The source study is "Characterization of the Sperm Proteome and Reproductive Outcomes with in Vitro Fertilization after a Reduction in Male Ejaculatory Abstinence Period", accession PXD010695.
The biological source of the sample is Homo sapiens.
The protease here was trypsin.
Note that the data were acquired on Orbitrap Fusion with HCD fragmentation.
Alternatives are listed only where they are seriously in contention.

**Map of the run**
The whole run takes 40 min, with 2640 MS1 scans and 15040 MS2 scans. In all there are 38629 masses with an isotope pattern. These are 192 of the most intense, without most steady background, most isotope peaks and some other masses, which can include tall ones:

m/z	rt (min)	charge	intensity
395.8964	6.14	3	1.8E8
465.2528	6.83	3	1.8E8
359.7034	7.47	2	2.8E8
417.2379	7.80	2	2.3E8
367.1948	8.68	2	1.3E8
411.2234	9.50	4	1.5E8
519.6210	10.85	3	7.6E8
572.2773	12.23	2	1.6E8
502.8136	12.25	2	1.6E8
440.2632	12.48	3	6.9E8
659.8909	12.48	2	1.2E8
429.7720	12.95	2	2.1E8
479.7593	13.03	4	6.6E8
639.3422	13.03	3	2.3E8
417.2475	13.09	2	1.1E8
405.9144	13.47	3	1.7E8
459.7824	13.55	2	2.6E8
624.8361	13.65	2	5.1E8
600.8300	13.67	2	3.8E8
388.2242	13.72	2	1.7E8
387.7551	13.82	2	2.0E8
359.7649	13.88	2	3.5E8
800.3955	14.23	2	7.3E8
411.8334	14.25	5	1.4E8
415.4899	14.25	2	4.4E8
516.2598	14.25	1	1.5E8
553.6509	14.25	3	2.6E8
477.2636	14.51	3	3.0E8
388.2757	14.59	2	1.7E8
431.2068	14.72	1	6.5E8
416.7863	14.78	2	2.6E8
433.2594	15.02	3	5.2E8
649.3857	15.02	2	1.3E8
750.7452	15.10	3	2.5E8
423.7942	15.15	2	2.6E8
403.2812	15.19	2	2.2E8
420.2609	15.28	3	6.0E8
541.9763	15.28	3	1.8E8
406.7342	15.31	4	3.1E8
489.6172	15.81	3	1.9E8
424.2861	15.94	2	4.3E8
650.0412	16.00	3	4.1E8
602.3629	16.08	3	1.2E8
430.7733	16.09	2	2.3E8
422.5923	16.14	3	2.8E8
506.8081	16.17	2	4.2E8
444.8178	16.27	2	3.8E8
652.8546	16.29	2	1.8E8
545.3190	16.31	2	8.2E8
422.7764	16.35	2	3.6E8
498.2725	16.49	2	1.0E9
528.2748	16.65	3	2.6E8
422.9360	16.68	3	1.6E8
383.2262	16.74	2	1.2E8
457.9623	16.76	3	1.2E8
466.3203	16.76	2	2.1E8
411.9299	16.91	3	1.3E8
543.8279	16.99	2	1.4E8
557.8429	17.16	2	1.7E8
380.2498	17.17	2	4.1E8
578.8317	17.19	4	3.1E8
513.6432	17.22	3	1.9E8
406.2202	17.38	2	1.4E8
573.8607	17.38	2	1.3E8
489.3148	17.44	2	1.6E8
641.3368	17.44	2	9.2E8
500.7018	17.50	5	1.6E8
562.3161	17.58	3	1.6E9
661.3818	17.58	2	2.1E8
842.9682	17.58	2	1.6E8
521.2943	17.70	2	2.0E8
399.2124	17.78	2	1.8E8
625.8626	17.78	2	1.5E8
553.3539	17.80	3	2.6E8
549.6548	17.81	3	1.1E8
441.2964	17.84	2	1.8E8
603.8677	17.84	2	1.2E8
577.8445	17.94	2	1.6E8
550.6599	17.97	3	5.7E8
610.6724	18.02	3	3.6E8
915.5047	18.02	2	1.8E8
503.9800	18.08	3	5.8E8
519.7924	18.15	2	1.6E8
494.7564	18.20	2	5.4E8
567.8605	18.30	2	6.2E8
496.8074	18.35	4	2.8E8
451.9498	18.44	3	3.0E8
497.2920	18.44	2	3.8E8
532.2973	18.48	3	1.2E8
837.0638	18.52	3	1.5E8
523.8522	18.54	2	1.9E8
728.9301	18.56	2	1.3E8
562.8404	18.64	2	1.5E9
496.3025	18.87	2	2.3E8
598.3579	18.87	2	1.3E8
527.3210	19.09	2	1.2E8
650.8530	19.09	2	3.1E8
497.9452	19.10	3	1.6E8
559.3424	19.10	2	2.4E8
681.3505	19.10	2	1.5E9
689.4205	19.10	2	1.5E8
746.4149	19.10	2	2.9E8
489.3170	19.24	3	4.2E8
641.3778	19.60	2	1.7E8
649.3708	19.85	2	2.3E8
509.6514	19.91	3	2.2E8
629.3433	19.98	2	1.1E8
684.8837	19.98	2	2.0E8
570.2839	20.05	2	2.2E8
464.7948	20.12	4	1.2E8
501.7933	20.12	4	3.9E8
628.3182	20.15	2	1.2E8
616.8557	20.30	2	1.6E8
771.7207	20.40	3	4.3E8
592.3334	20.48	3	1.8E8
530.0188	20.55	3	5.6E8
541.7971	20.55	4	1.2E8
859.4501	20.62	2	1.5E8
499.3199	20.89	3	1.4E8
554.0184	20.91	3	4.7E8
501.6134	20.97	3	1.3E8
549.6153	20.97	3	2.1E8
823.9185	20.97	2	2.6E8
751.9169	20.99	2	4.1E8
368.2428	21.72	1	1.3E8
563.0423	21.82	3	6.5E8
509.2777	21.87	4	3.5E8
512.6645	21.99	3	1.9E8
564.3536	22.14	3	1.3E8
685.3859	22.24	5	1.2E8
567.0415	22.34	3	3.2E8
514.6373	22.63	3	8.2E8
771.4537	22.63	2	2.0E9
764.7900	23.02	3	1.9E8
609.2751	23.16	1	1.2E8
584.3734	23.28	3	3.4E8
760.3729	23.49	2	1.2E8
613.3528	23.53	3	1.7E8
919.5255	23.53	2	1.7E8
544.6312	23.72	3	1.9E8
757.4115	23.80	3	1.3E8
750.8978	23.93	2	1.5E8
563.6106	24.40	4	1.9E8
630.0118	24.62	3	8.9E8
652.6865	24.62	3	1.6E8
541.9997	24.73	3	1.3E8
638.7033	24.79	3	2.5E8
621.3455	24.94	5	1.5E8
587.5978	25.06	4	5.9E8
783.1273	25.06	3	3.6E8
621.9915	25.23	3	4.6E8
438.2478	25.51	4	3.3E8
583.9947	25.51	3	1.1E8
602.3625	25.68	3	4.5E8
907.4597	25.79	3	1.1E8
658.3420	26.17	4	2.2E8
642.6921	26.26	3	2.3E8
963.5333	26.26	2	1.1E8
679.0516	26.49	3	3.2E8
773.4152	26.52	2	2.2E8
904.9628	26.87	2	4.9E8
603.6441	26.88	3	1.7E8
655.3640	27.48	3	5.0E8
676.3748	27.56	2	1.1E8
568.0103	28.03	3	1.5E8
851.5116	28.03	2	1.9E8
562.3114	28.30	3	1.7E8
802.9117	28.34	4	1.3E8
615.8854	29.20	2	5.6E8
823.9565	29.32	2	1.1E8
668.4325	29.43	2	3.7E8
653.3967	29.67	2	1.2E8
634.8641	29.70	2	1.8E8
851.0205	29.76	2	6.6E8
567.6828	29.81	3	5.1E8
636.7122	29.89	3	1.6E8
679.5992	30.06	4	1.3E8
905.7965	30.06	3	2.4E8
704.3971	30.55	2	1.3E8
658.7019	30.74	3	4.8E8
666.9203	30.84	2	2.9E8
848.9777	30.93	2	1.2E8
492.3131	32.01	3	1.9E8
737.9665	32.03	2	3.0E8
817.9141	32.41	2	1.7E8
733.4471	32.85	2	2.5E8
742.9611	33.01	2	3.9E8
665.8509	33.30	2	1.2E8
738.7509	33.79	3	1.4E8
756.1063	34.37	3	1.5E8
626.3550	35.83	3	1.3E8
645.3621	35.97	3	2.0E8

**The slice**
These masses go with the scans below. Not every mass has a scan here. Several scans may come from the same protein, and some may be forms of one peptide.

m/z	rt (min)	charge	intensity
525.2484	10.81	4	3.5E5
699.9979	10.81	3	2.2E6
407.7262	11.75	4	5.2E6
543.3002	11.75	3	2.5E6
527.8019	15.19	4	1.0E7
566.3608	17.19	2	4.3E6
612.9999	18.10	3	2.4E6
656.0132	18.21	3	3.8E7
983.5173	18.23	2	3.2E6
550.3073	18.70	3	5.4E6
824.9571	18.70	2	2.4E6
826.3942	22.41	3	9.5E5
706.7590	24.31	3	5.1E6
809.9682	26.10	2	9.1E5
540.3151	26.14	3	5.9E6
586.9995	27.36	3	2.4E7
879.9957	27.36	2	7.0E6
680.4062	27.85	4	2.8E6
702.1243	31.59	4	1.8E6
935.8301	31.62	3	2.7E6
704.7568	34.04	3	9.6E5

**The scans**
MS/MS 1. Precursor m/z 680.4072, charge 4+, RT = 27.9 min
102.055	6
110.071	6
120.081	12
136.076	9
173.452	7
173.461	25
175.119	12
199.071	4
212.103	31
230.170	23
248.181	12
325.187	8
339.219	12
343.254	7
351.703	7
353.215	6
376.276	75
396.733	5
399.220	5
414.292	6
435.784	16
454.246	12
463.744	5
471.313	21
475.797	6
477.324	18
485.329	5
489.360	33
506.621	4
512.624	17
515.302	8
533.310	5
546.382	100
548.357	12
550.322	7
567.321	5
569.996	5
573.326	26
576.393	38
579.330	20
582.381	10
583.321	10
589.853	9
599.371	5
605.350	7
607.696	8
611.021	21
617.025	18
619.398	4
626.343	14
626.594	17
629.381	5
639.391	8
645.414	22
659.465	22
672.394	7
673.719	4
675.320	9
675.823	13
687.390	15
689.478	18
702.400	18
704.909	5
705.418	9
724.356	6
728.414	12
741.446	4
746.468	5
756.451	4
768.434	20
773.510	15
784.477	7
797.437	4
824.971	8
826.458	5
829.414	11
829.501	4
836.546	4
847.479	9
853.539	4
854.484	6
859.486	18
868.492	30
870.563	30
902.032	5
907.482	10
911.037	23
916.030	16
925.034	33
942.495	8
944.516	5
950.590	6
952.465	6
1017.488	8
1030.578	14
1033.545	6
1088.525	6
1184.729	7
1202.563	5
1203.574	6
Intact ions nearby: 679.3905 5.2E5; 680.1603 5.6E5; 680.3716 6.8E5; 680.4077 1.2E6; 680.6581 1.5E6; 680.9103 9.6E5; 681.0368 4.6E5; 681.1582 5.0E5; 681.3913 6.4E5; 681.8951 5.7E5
Best candidate: [+229.1629]-LQPHSN[+0.9840]GK[+229.1629]VDLSLPNIGIK[+229.1629]
How sure: 99%
Other candidates: -
Fragment annotation: 546.382 y_3, 376.276 y_1, 925.034 b_13²⁺, 489.360 y_2, 212.103 int. PN, 868.492 b_12²⁺, 870.563 y_6, 230.170 intact tag, 659.465 y_4, 471.313 b_2, 768.434 b_10²⁺, 579.330 b_12³⁺, 702.400 b_9-NH3²⁺, 859.486 b_12-H2O²⁺, 617.025 b_13³⁺, 512.624 b_10³⁺, 916.030 b_13-H2O²⁺, 435.784 y_6²⁺, 773.510 y_5, 687.390 b_15³⁺, 1030.578 b_15²⁺, 454.246 b_6²⁺, 907.482 b_6, 325.187 int. LPN, 824.971 b_11²⁺, 343.254 b_1, 550.322 b_11³⁺, 353.215 b_4²⁺, 110.071 imm(H), 396.733 b_5²⁺, 629.381 int. N[+0.9840]GK[+229.1629]V, 853.539 y_6-NH3

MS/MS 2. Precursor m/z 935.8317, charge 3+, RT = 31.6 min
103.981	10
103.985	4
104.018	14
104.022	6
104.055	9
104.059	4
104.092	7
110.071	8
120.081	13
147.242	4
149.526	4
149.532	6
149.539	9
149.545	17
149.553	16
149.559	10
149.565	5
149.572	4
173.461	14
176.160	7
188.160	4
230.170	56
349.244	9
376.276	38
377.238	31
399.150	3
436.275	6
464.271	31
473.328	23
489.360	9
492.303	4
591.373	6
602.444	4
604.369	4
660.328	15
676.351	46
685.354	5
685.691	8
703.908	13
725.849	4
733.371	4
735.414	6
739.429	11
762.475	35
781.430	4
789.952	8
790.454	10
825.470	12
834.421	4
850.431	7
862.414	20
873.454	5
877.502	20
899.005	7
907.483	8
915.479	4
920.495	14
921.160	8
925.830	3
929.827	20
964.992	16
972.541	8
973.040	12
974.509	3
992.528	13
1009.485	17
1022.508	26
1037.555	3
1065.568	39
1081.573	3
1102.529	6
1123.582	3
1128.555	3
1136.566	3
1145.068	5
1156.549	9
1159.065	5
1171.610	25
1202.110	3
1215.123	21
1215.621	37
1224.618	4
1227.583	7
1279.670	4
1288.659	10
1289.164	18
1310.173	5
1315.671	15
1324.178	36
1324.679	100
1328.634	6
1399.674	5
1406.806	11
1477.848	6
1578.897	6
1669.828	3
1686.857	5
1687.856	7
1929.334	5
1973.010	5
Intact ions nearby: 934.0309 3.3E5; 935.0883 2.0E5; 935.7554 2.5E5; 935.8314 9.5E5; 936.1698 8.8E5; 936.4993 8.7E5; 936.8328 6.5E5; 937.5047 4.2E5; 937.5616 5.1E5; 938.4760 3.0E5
Best candidate: [+229.1629]-FSPDGEFFATAGK[+229.1629]DDC[+57.0215]LLK[+229.1629]
How sure: 99%
Other candidates: -
Fragment annotation: 230.170 intact tag, 676.351 b_4, 1065.568 y_15²⁺, 376.276 y_1, 1215.621 y_18²⁺ 13C, 762.475 y_4, 464.271 b_2, 377.238 b_1, 1022.508 b_15²⁺, 1171.610 y_17²⁺, 1215.123 y_18²⁺, 929.827 p-H2O³⁺, 877.502 y_5, 862.414 b_6, 1009.485 b_7, 964.992 b_14²⁺, 120.081 imm(F), 703.908 y_8²⁺, 992.528 y_6, 973.040 y_13²⁺ 13C, 825.470 y_11²⁺, 739.429 y_9²⁺, 1406.806 y_8, 790.454 y_10²⁺ 13C, 349.244 a_1, 1156.549 b_8, 489.360 y_2, 789.952 y_10²⁺, 972.541 y_13²⁺, 907.483 b_13²⁺, 899.005 y_12²⁺, 1227.583 b_9, 1102.529 b_16²⁺, 436.275 a_2, 1578.897 y_10, 1328.634 b_10, 1477.848 y_9, 1159.065 b_17²⁺, 1399.674 b_11, 602.444 y_3, 733.371 b_5, 834.421 a_6, 781.430 y_10-NH3²⁺, 1128.555 a_8, 974.509 y_6-H2O, 399.150 int. PDGE

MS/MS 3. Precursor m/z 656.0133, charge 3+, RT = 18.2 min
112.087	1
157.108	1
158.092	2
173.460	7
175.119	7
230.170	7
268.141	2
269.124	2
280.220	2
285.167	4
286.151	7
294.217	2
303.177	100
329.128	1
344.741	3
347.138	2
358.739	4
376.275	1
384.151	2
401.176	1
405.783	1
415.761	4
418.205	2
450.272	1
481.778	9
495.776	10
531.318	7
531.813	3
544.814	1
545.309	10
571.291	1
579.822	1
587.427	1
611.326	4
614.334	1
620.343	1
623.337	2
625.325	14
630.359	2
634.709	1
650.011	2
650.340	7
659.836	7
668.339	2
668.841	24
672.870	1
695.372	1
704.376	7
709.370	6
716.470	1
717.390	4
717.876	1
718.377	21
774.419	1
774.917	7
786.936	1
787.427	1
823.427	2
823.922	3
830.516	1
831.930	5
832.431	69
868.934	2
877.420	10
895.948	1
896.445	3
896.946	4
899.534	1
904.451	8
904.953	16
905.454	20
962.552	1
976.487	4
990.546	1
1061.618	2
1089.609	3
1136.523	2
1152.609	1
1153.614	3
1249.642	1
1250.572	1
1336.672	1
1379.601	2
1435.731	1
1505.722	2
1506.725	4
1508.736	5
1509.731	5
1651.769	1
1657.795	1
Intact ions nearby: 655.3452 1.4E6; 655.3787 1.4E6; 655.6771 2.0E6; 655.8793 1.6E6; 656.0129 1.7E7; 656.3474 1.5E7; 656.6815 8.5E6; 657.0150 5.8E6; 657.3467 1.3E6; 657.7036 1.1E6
Best candidate: [+229.1629]-K[+229.1629]ENC[+57.0215]VC[+57.0215]SVIDQR
How sure: 99%
Other candidates: -
Fragment annotation: 303.177 y_2, 832.431 b_10²⁺, 668.841 b_7²⁺, 718.377 b_8²⁺, 625.325 b_6²⁺, 545.309 b_5²⁺, 877.420 y_7, 495.776 b_4²⁺, 175.119 y_1, 650.340 p-NH3³⁺, 230.170 intact tag, 774.917 b_9²⁺, 659.836 b_7-H2O²⁺, 286.151 y_2-NH3, 709.370 b_8-H2O²⁺, 717.390 y_6, 976.487 y_8, 415.761 b_3²⁺, 285.167 y_2-H2O, 358.739 b_2²⁺, 823.922 b_10-NH3²⁺, 1089.609 b_5, 1061.618 a_5, 650.011 p-H2O³⁺, 1136.523 y_9, 1379.601 y_11, 294.217 b_1²⁺, 347.138 int. VC[+57.0215]S, 630.359 y_5, 158.092 y_1-NH3, 823.427 b_10-H2O²⁺, 418.205 y_3, 1250.572 y_10, 830.516 b_3, 587.427 b_1, 401.176 y_3-NH3, 329.128 int. VC[+57.0215]S-H2O, 157.108 y_1-H2O, 990.546 b_4, 1435.731 b_8, 112.087 imm(R-NH3), 1336.672 b_7, 962.552 a_4, 1249.642 b_6, 716.470 b_2

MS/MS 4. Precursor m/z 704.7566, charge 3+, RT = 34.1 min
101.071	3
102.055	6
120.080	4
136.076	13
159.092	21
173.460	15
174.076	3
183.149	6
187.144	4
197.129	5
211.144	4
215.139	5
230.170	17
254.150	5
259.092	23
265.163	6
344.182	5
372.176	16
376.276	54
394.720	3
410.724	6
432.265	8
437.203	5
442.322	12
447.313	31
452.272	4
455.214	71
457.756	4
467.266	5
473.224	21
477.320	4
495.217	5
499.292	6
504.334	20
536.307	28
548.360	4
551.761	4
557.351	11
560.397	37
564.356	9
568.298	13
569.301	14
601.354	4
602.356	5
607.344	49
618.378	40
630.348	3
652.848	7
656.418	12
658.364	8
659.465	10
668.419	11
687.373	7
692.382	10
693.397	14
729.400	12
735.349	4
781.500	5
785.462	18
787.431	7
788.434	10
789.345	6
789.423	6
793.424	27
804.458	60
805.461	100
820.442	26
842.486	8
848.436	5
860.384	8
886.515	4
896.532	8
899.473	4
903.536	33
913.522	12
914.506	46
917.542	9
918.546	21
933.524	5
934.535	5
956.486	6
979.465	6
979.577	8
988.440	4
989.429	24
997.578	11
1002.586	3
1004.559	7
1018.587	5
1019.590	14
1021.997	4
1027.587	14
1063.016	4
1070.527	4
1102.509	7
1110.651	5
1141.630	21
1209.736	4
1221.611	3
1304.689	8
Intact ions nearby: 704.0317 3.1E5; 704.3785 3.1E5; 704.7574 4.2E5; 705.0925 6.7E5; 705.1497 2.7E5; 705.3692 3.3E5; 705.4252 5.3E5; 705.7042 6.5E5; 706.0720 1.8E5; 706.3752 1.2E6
Best candidate: [+229.1629]-LVPELDTIVPLESTK[+229.1629]
How sure: 90%
Other candidates: -
Fragment annotation: 376.276 y_1, 903.536 y_6, 230.170 intact tag, 693.397 y_4, 442.322 b_2, 997.578 b_7, 668.419 b_4, 564.356 y_3, 979.577 b_7-H2O, 896.532 b_6, 102.055 imm(E), 1110.651 b_8, 781.500 b_5, 477.320 y_2, 1209.736 b_9, 886.515 y_6-NH3, 452.272 y_6²⁺

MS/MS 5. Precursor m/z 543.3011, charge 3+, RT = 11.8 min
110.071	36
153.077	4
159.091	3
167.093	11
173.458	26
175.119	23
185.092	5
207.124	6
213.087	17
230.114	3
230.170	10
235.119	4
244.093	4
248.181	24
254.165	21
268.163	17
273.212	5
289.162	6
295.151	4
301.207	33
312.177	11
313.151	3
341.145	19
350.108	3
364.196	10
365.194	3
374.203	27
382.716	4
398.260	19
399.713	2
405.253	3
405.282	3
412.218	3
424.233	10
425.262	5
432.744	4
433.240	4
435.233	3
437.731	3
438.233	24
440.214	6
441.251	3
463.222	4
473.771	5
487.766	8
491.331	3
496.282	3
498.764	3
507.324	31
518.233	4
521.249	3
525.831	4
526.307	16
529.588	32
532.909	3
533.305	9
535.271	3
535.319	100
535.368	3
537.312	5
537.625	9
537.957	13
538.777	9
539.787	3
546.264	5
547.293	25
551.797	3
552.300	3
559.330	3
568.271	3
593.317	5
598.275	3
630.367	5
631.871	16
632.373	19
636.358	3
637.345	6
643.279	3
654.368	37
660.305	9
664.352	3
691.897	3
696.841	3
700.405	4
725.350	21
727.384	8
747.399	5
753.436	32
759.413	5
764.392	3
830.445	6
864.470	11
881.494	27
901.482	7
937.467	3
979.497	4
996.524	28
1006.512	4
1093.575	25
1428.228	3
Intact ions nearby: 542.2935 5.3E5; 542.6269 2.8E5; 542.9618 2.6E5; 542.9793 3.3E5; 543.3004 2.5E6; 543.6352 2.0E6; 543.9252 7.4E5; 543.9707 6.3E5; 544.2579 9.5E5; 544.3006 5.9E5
Best candidate: [+229.1629]-APHPDQVQTLHR
How sure: 99%
Other candidates: -
Fragment annotation: 535.319 b_3, 654.368 y_5, 110.071 imm(H), 301.207 b_1, 753.436 y_6, 507.324 a_3, 996.524 y_8, 374.203 b_5²⁺, 881.494 y_7, 547.293 y_9²⁺, 1093.575 y_9, 438.233 b_6²⁺, 175.119 y_1, 398.260 b_2, 632.373 b_4, 341.145 int. PDQ, 213.087 int. PD, 268.163 b_3²⁺, 526.307 y_4, 537.957 p-NH3³⁺ 13C, 864.470 y_7-NH3, 312.177 y_2, 230.170 intact tag, 537.625 p-NH3³⁺, 538.777 y_9-NH3²⁺, 487.766 b_7²⁺, 727.384 b_11²⁺, 440.214 int. PDQV, 637.345 y_5-NH3, 207.124 int. PH-CO, 593.317 b_9-H2O²⁺, 185.092 int. PD-CO, 747.399 b_5, 273.212 a_1, 425.262 y_3, 979.497 y_8-NH3, 295.151 y_2-NH3, 235.119 int. PH, 244.093 int. DQ, 230.114 int. QT, 552.300 b_8²⁺ 13C, 365.194 b_5-H2O²⁺, 568.271 int. PDQVQ, 636.358 y_5-H2O, 498.764 y_8²⁺, 551.797 b_8²⁺, 664.352 y_11²⁺, 441.251 y_7²⁺

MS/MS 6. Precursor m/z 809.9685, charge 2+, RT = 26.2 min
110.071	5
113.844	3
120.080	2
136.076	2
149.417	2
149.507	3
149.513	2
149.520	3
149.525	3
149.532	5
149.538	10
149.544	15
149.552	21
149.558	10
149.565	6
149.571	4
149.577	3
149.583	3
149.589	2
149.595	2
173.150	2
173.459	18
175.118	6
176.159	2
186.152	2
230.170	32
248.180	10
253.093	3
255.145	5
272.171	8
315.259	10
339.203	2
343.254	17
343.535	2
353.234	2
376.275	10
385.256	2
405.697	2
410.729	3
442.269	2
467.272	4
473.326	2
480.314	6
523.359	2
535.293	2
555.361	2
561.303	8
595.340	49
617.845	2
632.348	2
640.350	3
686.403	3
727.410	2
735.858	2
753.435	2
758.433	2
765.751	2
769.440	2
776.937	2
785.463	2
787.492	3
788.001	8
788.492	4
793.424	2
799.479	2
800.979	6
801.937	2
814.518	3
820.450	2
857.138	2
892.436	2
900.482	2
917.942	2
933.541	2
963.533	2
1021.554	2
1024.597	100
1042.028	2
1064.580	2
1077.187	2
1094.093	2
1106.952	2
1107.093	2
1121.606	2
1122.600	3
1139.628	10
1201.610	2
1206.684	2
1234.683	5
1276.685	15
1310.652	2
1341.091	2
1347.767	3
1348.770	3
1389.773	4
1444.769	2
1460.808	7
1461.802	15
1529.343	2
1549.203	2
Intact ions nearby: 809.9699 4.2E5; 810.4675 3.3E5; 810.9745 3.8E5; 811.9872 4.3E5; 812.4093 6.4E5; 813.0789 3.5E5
Best candidate: [+229.1629]-LHDPQLMGIIPR
How sure: 99%
Other candidates: -
Fragment annotation: 1024.597 y_9, 595.340 b_3, 230.170 intact tag, 343.254 b_1, 1276.685 y_11, 315.259 a_1, 1139.628 y_10, 272.171 y_2, 561.303 b_8²⁺, 480.314 b_2, 175.118 y_1, 110.071 imm(H), 1234.683 b_9, 255.145 y_2-NH3, 467.272 b_6²⁺, 1348.770 b_10 13C, 1122.600 y_10-NH3, 253.093 int. HD, 640.350 int. PQLMGI, 1347.767 b_10, 686.403 y_6, 555.361 y_5, 820.450 b_5, 339.203 int. PQL, 799.479 y_7, 385.256 y_3, 617.845 b_9²⁺, 1206.684 a_9, 1121.606 b_8, 933.541 b_6, 1064.580 b_7

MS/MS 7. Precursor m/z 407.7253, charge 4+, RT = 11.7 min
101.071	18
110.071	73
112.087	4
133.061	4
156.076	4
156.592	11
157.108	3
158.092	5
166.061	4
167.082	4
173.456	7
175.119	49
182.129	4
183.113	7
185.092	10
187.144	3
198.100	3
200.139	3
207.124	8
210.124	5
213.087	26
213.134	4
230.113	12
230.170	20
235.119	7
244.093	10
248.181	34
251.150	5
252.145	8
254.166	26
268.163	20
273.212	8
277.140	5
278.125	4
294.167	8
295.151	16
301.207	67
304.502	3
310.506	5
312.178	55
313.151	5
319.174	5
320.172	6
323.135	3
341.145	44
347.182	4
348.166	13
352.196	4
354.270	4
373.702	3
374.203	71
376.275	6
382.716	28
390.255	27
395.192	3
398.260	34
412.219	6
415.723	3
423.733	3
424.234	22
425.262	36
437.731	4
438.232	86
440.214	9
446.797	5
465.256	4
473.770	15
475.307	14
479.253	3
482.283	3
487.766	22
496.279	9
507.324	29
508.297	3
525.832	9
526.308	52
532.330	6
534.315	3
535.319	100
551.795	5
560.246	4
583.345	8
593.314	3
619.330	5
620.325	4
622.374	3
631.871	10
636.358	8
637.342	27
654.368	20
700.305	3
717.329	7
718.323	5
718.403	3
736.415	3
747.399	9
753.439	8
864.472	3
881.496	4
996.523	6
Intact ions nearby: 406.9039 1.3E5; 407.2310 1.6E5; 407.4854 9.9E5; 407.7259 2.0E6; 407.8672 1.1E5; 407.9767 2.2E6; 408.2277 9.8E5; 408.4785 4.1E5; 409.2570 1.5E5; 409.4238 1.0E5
Same neutral mass as scan 5, in a different charge state and at about the same time. The peaks in common include scan 5's y_1, y_2, y_3, y_4, y_5, y_6, y_7 and y_8.
Best candidate: [+229.1629]-APHPDQVQTLHR
How sure: 99%
Other candidates: -
Fragment annotation: 535.319 b_3, 438.232 b_6²⁺, 110.071 imm(H), 374.203 b_5²⁺, 301.207 b_1, 312.178 y_2, 526.308 y_4, 175.119 y_1, 341.145 int. PDQ, 425.262 y_3, 398.260 b_2, 507.324 a_3, 637.342 y_5-NH3, 213.087 int. PD, 487.766 b_7²⁺, 268.163 b_3²⁺, 230.170 intact tag, 654.368 y_5, 101.071 imm(Q), 295.151 y_2-NH3, 230.113 int. QT, 156.592 y_2²⁺, 185.092 int. PD-CO, 244.093 int. DQ, 440.214 int. PDQV, 747.399 b_5, 273.212 a_1, 207.124 int. PH-CO, 636.358 y_5-H2O, 753.439 y_6, 294.167 y_2-H2O, 235.119 int. PH, 996.523 y_8, 551.795 b_8²⁺, 158.092 y_1-NH3, 319.174 y_5-NH3²⁺, 251.150 int. LH, 881.496 y_7, 112.087 imm(R-NH3), 213.134 y_3²⁺, 352.196 int. TLH, 508.297 y_4-H2O, 593.314 b_9-H2O²⁺, 864.472 y_7-NH3, 157.108 y_1-H2O, 479.253 b_7-NH3²⁺, 736.415 y_6-NH3

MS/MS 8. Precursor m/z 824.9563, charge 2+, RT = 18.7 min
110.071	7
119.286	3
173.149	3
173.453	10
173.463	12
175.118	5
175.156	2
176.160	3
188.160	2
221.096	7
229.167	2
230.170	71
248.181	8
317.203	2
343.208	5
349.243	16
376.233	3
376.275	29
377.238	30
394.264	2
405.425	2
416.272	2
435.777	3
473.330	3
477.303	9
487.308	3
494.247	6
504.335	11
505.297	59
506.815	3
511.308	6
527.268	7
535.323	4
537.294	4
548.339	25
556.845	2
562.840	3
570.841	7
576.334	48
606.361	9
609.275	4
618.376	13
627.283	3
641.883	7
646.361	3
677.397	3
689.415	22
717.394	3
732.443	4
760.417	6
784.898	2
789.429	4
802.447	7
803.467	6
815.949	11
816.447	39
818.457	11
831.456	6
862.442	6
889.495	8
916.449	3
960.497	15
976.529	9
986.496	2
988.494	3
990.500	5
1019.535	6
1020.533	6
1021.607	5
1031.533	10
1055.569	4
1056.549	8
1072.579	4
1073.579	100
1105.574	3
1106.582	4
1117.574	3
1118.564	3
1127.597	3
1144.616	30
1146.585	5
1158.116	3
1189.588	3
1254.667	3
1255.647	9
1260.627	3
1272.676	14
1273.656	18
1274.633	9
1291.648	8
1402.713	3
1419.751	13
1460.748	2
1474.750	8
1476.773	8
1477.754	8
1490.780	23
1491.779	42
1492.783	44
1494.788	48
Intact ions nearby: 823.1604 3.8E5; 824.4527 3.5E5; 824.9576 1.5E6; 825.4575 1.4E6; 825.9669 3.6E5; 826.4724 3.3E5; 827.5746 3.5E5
Best candidate: [+229.1629]-FQAPSAEANQK[+229.1629]
How sure: 99%
Other candidates: -
Fragment annotation: 1073.579 y_8, 230.170 intact tag, 505.297 b_2, 576.334 b_3, 816.447 p-NH3²⁺, 1144.616 y_9, 377.238 b_1, 376.275 y_1, 548.339 a_3, 689.415 y_4, 349.243 a_1, 960.497 b_7, 1272.676 y_10, 618.376 y_3, 815.949 p-H2O²⁺, 504.335 y_2, 818.457 y_5, 1031.533 b_8, 477.303 a_2, 976.529 y_7, 1056.549 y_8-NH3, 889.495 y_6, 831.456 b_6, 803.467 a_6, 760.417 b_5, 537.294 y_8²⁺, 1055.569 y_8-H2O, 1127.597 y_9-NH3, 1254.667 y_10-H2O, 487.308 y_2-NH3

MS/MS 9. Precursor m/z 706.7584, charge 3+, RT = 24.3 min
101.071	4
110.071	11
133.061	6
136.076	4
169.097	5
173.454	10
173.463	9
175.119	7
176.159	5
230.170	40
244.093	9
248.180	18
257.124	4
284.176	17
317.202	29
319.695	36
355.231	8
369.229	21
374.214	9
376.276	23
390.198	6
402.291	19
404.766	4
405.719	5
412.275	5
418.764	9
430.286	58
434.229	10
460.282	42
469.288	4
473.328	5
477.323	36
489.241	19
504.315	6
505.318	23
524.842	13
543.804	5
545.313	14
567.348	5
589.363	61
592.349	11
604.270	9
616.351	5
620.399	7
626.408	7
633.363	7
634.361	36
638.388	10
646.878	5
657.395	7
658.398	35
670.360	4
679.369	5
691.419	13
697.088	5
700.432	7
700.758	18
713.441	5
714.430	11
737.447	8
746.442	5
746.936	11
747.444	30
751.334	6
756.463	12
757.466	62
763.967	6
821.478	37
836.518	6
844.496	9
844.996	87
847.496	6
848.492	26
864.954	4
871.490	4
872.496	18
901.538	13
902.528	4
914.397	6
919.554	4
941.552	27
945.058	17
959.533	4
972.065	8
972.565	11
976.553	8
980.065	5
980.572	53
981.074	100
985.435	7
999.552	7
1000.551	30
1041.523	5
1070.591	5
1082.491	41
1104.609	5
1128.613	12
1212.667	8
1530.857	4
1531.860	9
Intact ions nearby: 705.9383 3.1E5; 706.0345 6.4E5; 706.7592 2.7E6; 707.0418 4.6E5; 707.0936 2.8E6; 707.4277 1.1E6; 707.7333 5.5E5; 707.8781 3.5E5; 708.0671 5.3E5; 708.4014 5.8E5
Best candidate: [+229.1629]-SIPVSLDEK[+229.1629]VDTK[+229.1629]
How sure: 99%
Other candidates: -
Fragment annotation: 844.996 y_11²⁺, 589.363 y_6²⁺, 430.286 b_2, 230.170 intact tag, 821.478 b_11²⁺, 477.323 y_2, 317.202 b_1, 941.552 b_7, 376.276 y_1, 402.291 a_2, 700.758 p-H2O³⁺, 524.842 y_5²⁺, 901.538 y_12²⁺, 691.419 y_4, 714.430 b_9²⁺, 746.936 y_9²⁺, 592.349 y_3, 626.408 b_4, 763.967 b_10²⁺, 713.441 b_5, 412.275 b_2-H2O, 646.878 y_7²⁺, 1070.591 b_8

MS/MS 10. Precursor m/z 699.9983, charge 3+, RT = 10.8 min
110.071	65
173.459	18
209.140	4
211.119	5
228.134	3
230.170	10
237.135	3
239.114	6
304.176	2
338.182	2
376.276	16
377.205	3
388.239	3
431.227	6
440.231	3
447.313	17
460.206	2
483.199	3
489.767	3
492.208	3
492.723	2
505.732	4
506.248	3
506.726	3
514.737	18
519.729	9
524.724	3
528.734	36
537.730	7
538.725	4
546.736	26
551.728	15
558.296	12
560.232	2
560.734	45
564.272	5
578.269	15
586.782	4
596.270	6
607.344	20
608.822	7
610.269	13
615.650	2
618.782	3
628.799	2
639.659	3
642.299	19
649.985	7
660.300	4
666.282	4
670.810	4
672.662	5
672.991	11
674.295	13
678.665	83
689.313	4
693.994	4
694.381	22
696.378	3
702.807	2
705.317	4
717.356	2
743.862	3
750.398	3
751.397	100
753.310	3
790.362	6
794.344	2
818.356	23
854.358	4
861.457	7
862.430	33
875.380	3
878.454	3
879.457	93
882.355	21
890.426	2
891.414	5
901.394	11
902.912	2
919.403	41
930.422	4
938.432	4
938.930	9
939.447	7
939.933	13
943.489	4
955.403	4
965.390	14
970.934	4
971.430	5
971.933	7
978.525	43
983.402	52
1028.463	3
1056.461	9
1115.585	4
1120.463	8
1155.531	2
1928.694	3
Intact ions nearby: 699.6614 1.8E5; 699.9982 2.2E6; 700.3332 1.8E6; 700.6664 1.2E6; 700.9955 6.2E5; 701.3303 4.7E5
Best candidate: [+229.1629]-M[+15.9949]EC[+57.0215]SETHVQGSC[+57.0215]AK[+229.1629]
How sure: 99%
Other candidates: -
Fragment annotation: 751.397 y_5, 879.457 y_6, 678.665 p-CH4SO³⁺, 110.071 imm(H), 983.402 b_6, 560.734 b_7²⁺, 978.525 y_7, 919.403 b_6-CH4SO, 862.430 y_6-NH3, 818.356 b_5-CH4SO, 694.381 y_4, 882.355 b_5, 607.344 y_3, 447.313 y_2, 376.276 y_1, 551.728 b_7-H2O²⁺, 965.390 b_6-H2O, 674.295 b_9²⁺, 610.269 b_8²⁺, 558.296 y_8²⁺, 230.170 intact tag, 1056.461 b_7-CH4SO, 1120.463 b_7, 608.822 y_9²⁺, 239.114 int. TH, 431.227 y_6-H2O²⁺, 211.119 int. TH-CO, 693.994 p-H2O³⁺, 854.358 a_5, 666.282 b_3, 1115.585 y_8, 689.313 b_4-CH4SO, 209.140 int. HV-CO, 955.403 a_6, 753.310 b_4, 228.134 int. VQ, 489.767 y_7²⁺, 440.231 y_6²⁺, 237.135 int. HV, 377.205 b_1, 506.248 b_2, 304.176 y_3²⁺, 338.182 int. THV, 702.807 b_10²⁺, 1155.531 b_8-CH4SO

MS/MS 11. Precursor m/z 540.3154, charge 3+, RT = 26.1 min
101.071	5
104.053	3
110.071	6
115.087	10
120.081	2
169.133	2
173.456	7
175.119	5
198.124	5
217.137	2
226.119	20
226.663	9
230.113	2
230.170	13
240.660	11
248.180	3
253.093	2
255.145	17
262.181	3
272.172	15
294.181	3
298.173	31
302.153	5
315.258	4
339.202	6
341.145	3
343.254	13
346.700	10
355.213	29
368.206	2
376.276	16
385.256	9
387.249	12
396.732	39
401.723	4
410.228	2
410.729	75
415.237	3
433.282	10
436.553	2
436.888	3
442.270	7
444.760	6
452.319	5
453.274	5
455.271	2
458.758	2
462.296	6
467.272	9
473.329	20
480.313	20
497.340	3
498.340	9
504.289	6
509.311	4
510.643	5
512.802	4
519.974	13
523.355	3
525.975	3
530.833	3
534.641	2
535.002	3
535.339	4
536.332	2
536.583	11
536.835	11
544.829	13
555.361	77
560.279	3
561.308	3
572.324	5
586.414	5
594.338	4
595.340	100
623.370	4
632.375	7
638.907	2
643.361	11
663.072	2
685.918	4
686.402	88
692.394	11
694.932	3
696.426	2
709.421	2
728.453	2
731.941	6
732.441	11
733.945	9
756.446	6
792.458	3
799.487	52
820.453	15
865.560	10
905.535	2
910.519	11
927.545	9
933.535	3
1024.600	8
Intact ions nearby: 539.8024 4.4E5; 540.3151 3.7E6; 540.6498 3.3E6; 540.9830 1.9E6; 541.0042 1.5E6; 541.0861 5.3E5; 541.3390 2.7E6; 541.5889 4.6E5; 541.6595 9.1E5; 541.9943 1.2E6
Same neutral mass as scan 6, at another charge and at about the same time. Shared peaks include scan 6's b_8²⁺, y_1, y_2, y_3, y_5, y_6, y_7 and y_9.
Best candidate: [+229.1629]-LHDPQLMGIIPR
How sure: 99%
Other candidates: -
Fragment annotation: 595.340 b_3, 686.402 y_6, 555.361 y_5, 410.729 b_5²⁺, 799.487 y_7, 298.173 b_3²⁺, 226.119 int. PQ, 480.313 b_2, 255.145 y_2-NH3, 272.172 y_2, 820.453 b_5, 343.254 b_1, 230.170 intact tag, 910.519 y_8-NH3, 240.660 b_2²⁺, 692.394 b_4, 346.700 b_4²⁺, 467.272 b_6²⁺, 385.256 y_3, 927.545 y_8, 498.340 y_4, 1024.600 y_9, 504.289 y_9-NH3²⁺, 110.071 imm(H), 339.202 int. PQL, 198.124 int. PQ-CO, 175.119 y_1, 101.071 imm(Q), 302.153 int. LMG, 452.319 a_2, 512.802 y_9²⁺, 315.258 a_1, 401.723 b_5-H2O²⁺, 933.535 b_6, 104.053 imm(M), 792.458 a_5, 561.308 b_8²⁺, 341.145 int. DPQ, 415.237 int. LMGI, 458.758 b_6-NH3²⁺, 253.093 int. HD, 905.535 a_6, 534.641 p-NH3³⁺

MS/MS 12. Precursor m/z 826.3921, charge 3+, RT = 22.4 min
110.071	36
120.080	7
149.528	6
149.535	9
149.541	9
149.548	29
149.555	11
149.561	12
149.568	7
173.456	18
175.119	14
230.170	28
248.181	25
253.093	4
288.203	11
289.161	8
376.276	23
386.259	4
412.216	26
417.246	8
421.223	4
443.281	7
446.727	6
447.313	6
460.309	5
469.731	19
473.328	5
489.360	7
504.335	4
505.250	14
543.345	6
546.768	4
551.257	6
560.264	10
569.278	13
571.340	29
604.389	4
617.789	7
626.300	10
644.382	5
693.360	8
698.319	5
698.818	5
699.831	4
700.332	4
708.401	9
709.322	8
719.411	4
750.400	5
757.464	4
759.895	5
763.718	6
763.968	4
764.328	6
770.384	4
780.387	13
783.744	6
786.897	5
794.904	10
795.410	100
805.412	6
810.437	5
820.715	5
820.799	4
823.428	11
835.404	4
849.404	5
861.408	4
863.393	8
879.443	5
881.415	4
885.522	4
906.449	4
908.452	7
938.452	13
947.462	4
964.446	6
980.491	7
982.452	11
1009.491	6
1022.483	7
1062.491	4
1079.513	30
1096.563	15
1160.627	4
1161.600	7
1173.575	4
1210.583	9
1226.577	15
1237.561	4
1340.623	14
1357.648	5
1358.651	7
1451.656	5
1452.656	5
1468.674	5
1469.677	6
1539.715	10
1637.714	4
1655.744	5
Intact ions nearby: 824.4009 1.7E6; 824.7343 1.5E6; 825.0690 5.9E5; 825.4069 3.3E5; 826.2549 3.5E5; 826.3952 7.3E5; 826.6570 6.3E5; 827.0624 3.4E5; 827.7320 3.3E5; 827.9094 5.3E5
Best candidate: [+229.1629]-GVGQHDN[+0.9840]AQNFGNQSFEELR
How sure: 99%
Other candidates: -
Fragment annotation: 110.071 imm(H), 1079.513 y_9, 571.340 b_4, 230.170 intact tag, 412.216 b_6²⁺, 469.731 b_7²⁺, 1226.577 y_10, 505.250 b_8²⁺, 175.119 y_1, 1340.623 y_11, 569.278 b_9²⁺, 938.452 b_7, 780.387 y_6, 823.428 b_6, 288.203 y_2, 626.300 b_10²⁺, 1539.715 y_13, 708.401 b_5, 693.360 y_5, 417.246 y_3, 908.452 y_7, 1022.483 y_8, 120.080 imm(F), 617.789 b_10-NH3²⁺, 443.281 b_3, 1009.491 b_8, 1469.677 y_12 13C, 805.412 b_6-H2O, 543.345 a_4, 1468.674 y_12, 820.715 p-NH3³⁺, 1452.656 y_12-NH3 13C, 1451.656 y_12-NH3, 849.404 b_14²⁺, 1062.491 y_9-NH3, 253.093 int. HD, 1637.714 y_14-NH3, 700.332 b_11²⁺ 13C, 386.259 b_2, 699.831 b_11²⁺

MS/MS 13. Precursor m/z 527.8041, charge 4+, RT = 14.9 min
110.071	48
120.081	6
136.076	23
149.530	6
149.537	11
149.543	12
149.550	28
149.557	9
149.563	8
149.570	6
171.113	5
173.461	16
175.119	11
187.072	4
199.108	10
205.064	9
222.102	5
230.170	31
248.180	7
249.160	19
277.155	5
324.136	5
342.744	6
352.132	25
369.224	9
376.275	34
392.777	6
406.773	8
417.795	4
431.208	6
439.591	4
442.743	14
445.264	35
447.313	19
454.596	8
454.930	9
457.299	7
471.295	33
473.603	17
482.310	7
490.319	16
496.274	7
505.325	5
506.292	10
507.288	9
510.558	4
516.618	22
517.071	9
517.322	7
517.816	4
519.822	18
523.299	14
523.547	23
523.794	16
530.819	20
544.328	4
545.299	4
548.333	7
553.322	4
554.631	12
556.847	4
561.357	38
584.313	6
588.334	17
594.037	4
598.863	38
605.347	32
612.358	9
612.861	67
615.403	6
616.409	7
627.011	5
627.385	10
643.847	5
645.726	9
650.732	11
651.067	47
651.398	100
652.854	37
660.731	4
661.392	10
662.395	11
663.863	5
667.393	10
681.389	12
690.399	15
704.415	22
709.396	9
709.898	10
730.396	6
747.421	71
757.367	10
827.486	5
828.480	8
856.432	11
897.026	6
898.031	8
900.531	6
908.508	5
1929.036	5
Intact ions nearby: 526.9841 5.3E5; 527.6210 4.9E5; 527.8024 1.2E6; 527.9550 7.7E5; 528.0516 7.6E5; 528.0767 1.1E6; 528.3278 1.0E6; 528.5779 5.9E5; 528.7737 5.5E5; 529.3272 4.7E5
Best candidate: unknown

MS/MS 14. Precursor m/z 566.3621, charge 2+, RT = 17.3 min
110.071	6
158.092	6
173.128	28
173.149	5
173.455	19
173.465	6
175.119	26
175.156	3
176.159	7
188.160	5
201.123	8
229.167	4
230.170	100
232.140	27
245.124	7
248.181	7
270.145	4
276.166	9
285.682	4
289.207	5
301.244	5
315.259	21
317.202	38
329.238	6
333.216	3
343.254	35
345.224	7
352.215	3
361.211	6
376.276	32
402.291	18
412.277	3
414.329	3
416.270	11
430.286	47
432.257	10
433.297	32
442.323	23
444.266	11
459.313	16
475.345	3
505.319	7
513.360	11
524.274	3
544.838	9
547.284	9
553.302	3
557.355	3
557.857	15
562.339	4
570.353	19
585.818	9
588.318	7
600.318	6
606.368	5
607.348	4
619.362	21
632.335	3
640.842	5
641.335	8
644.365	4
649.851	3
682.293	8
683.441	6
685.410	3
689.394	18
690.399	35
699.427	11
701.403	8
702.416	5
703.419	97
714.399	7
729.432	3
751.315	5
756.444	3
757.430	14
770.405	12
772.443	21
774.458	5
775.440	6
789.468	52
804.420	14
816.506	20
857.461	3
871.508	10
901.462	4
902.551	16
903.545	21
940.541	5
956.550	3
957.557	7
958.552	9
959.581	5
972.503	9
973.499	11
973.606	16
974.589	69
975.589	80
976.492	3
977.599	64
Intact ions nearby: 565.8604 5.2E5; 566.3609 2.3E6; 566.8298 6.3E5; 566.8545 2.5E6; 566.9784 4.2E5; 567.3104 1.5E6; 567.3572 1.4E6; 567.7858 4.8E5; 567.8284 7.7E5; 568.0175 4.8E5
Best candidate: [+229.1629]-IVAGEGK[+229.1629]
How sure: 98%
Other candidates: -
Fragment annotation: 230.170 intact tag, 789.468 y_6, 343.254 b_1, 690.399 y_5, 433.297 y_2, 376.276 y_1, 442.323 b_2, 315.259 a_1, 772.443 y_6-NH3, 619.362 y_4, 416.270 y_2-NH3, 513.360 b_3, 699.427 b_5, 562.339 y_3, 756.444 b_6, 414.329 a_2, 557.355 p-H2O²⁺

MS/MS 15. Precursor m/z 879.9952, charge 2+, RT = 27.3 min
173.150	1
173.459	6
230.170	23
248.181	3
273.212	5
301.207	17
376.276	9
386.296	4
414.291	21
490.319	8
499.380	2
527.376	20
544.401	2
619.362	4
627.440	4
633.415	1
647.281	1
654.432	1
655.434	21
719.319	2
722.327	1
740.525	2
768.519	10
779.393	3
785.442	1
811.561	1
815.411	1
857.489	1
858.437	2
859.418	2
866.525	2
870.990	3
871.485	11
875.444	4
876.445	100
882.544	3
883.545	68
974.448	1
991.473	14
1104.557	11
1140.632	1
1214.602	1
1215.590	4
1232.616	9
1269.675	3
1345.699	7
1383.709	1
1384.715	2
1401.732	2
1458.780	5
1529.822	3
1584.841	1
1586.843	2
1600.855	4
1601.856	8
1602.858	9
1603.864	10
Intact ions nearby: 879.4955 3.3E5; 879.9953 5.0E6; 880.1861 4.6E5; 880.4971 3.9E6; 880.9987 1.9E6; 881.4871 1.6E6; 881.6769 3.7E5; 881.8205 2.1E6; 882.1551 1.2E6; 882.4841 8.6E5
Best candidate: [+229.1629]-ALLQLDPC[+57.0215]ENK[+229.1629]
How sure: 99%
Other candidates: -
Fragment annotation: 876.445 y_5, 883.545 b_6, 230.170 intact tag, 414.291 b_2, 655.434 b_4, 527.376 b_3, 301.207 b_1, 991.473 y_6, 871.485 p-NH3²⁺, 1104.557 y_7, 768.519 b_5, 376.276 y_1, 1232.616 y_8, 490.319 y_2, 1345.699 y_9, 273.212 a_1, 1458.780 y_10, 386.296 a_2, 1215.590 y_8-NH3, 627.440 a_4, 619.362 y_3, 870.990 p-H2O²⁺, 1269.675 b_9, 779.393 y_4, 1384.715 b_10 13C, 499.380 a_3, 859.418 y_5-NH3, 866.525 b_6-NH3, 740.525 a_5, 858.437 y_5-H2O, 1383.709 b_10, 1140.632 b_8, 1214.602 y_8-H2O, 974.448 y_6-NH3

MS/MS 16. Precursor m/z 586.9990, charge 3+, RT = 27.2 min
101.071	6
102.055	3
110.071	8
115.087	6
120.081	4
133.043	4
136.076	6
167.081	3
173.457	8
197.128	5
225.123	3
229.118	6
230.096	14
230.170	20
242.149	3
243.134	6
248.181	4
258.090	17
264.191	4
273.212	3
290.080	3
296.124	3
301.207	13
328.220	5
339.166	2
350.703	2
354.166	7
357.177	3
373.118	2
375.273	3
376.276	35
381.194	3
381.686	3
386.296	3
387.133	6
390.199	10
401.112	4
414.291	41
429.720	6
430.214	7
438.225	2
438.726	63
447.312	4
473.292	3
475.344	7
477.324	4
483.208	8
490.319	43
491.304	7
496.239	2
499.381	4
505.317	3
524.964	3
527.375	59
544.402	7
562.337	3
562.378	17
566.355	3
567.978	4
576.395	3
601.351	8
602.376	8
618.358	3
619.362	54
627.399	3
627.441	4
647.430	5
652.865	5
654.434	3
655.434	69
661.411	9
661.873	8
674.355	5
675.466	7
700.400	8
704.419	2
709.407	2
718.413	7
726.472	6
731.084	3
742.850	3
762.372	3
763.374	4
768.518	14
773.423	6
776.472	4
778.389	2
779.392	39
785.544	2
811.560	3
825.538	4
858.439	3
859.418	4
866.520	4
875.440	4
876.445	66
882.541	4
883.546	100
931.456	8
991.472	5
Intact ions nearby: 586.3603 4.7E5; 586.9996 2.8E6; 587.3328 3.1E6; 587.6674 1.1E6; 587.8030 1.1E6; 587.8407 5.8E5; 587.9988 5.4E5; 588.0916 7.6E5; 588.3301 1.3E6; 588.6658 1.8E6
Same neutral mass as scan 15, in a different charge state and at about the same time. Shared peaks include that scan's b_5, b_6, y_1, y_2, y_3, y_4, y_5 and y_6.
Best candidate: [+229.1629]-ALLQLDPC[+57.0215]ENK[+229.1629]
How sure: 99%
Other candidates: -
Fragment annotation: 883.546 b_6, 655.434 b_4, 876.445 y_5, 438.726 y_5²⁺, 527.375 b_3, 619.362 y_3, 490.319 y_2, 414.291 b_2, 779.392 y_4, 376.276 y_1, 230.170 intact tag, 258.090 int. PC[+57.0215], 768.518 b_5, 230.096 int. PC[+57.0215]-CO, 301.207 b_1, 390.199 y_4²⁺, 601.351 y_3-H2O, 430.214 y_5-NH3²⁺, 101.071 imm(Q), 387.133 int. PC[+57.0215]E, 229.118 int. LD, 429.720 y_5-H2O²⁺, 991.472 y_6, 627.441 a_4, 499.381 a_3, 859.418 y_5-NH3, 133.043 imm(C(cam)), 866.520 b_6-NH3, 762.372 y_4-NH3, 357.177 int. QLD, 473.292 y_2-NH3, 381.194 y_4-H2O²⁺, 102.055 imm(E), 381.686 y_4-NH3²⁺, 858.439 y_5-H2O, 386.296 a_2, 290.080 int. C[+57.0215]E, 242.149 int. LQ, 273.212 a_1, 373.118 int. DPC[+57.0215], 496.239 y_6²⁺

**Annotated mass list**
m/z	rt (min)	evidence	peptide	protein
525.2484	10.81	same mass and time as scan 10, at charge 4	[+229.1629]-M[+15.9949]EC[+57.0215]SETHVQGSC[+57.0215]AK[+229.1629]	LRRC37B
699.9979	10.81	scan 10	[+229.1629]-M[+15.9949]EC[+57.0215]SETHVQGSC[+57.0215]AK[+229.1629]	LRRC37B
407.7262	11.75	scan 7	[+229.1629]-APHPDQVQTLHR	LRRC37B
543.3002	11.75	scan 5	[+229.1629]-APHPDQVQTLHR	LRRC37B
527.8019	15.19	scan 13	unknown	-
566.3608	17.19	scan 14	[+229.1629]-IVAGEGK[+229.1629]	CAPN11
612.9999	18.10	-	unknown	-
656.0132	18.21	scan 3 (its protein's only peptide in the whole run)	[+229.1629]-K[+229.1629]ENC[+57.0215]VC[+57.0215]SVIDQR	TCP11 (rests on one peptide)
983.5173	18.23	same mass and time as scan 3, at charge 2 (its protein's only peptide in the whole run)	[+229.1629]-K[+229.1629]ENC[+57.0215]VC[+57.0215]SVIDQR	TCP11 (rests on one peptide)
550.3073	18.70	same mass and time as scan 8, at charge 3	[+229.1629]-FQAPSAEANQK[+229.1629]	ACTRT2
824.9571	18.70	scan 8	[+229.1629]-FQAPSAEANQK[+229.1629]	ACTRT2
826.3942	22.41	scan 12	[+229.1629]-GVGQHDN[+0.9840]AQNFGNQSFEELR	CAPN11
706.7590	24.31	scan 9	[+229.1629]-SIPVSLDEK[+229.1629]VDTK[+229.1629]	DMXL1
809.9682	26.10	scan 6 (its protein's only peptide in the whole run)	[+229.1629]-LHDPQLMGIIPR	KIF5C (or a close relative) (rests on one peptide)
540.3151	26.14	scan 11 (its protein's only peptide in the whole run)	[+229.1629]-LHDPQLMGIIPR	KIF5C (or a close relative) (rests on one peptide)
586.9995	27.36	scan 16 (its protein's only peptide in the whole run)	[+229.1629]-ALLQLDPC[+57.0215]ENK[+229.1629]	ROPN1L (rests on one peptide)
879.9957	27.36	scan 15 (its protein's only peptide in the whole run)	[+229.1629]-ALLQLDPC[+57.0215]ENK[+229.1629]	ROPN1L (rests on one peptide)
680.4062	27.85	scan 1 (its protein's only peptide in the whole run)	[+229.1629]-LQPHSN[+0.9840]GK[+229.1629]VDLSLPNIGIK[+229.1629]	MVK (rests on one peptide)
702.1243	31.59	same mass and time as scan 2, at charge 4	[+229.1629]-FSPDGEFFATAGK[+229.1629]DDC[+57.0215]LLK[+229.1629]	DMXL1
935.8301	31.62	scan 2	[+229.1629]-FSPDGEFFATAGK[+229.1629]DDC[+57.0215]LLK[+229.1629]	DMXL1
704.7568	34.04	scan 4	[+229.1629]-LVPELDTIVPLESTK[+229.1629]	PCCB

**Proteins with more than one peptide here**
- Scans 2 and 9: 2 peptides of DmX-like protein 1 (DMXL1, Q9Y485). These scans cover residues 176-194 and 891-903 of its 3027 residues.
- Scans 5, 7 and 10: 2 peptides of Leucine-rich repeat-containing protein 37B (LRRC37B, Q96QE4). These scans cover residues 472-483 and 828-841 of its 947 residues.
- Scans 12 and 14: 2 peptides of Calpain-11 (CAPN11, Q9UMQ6). These scans cover residues 51-70 and 578-584 of its 739 residues.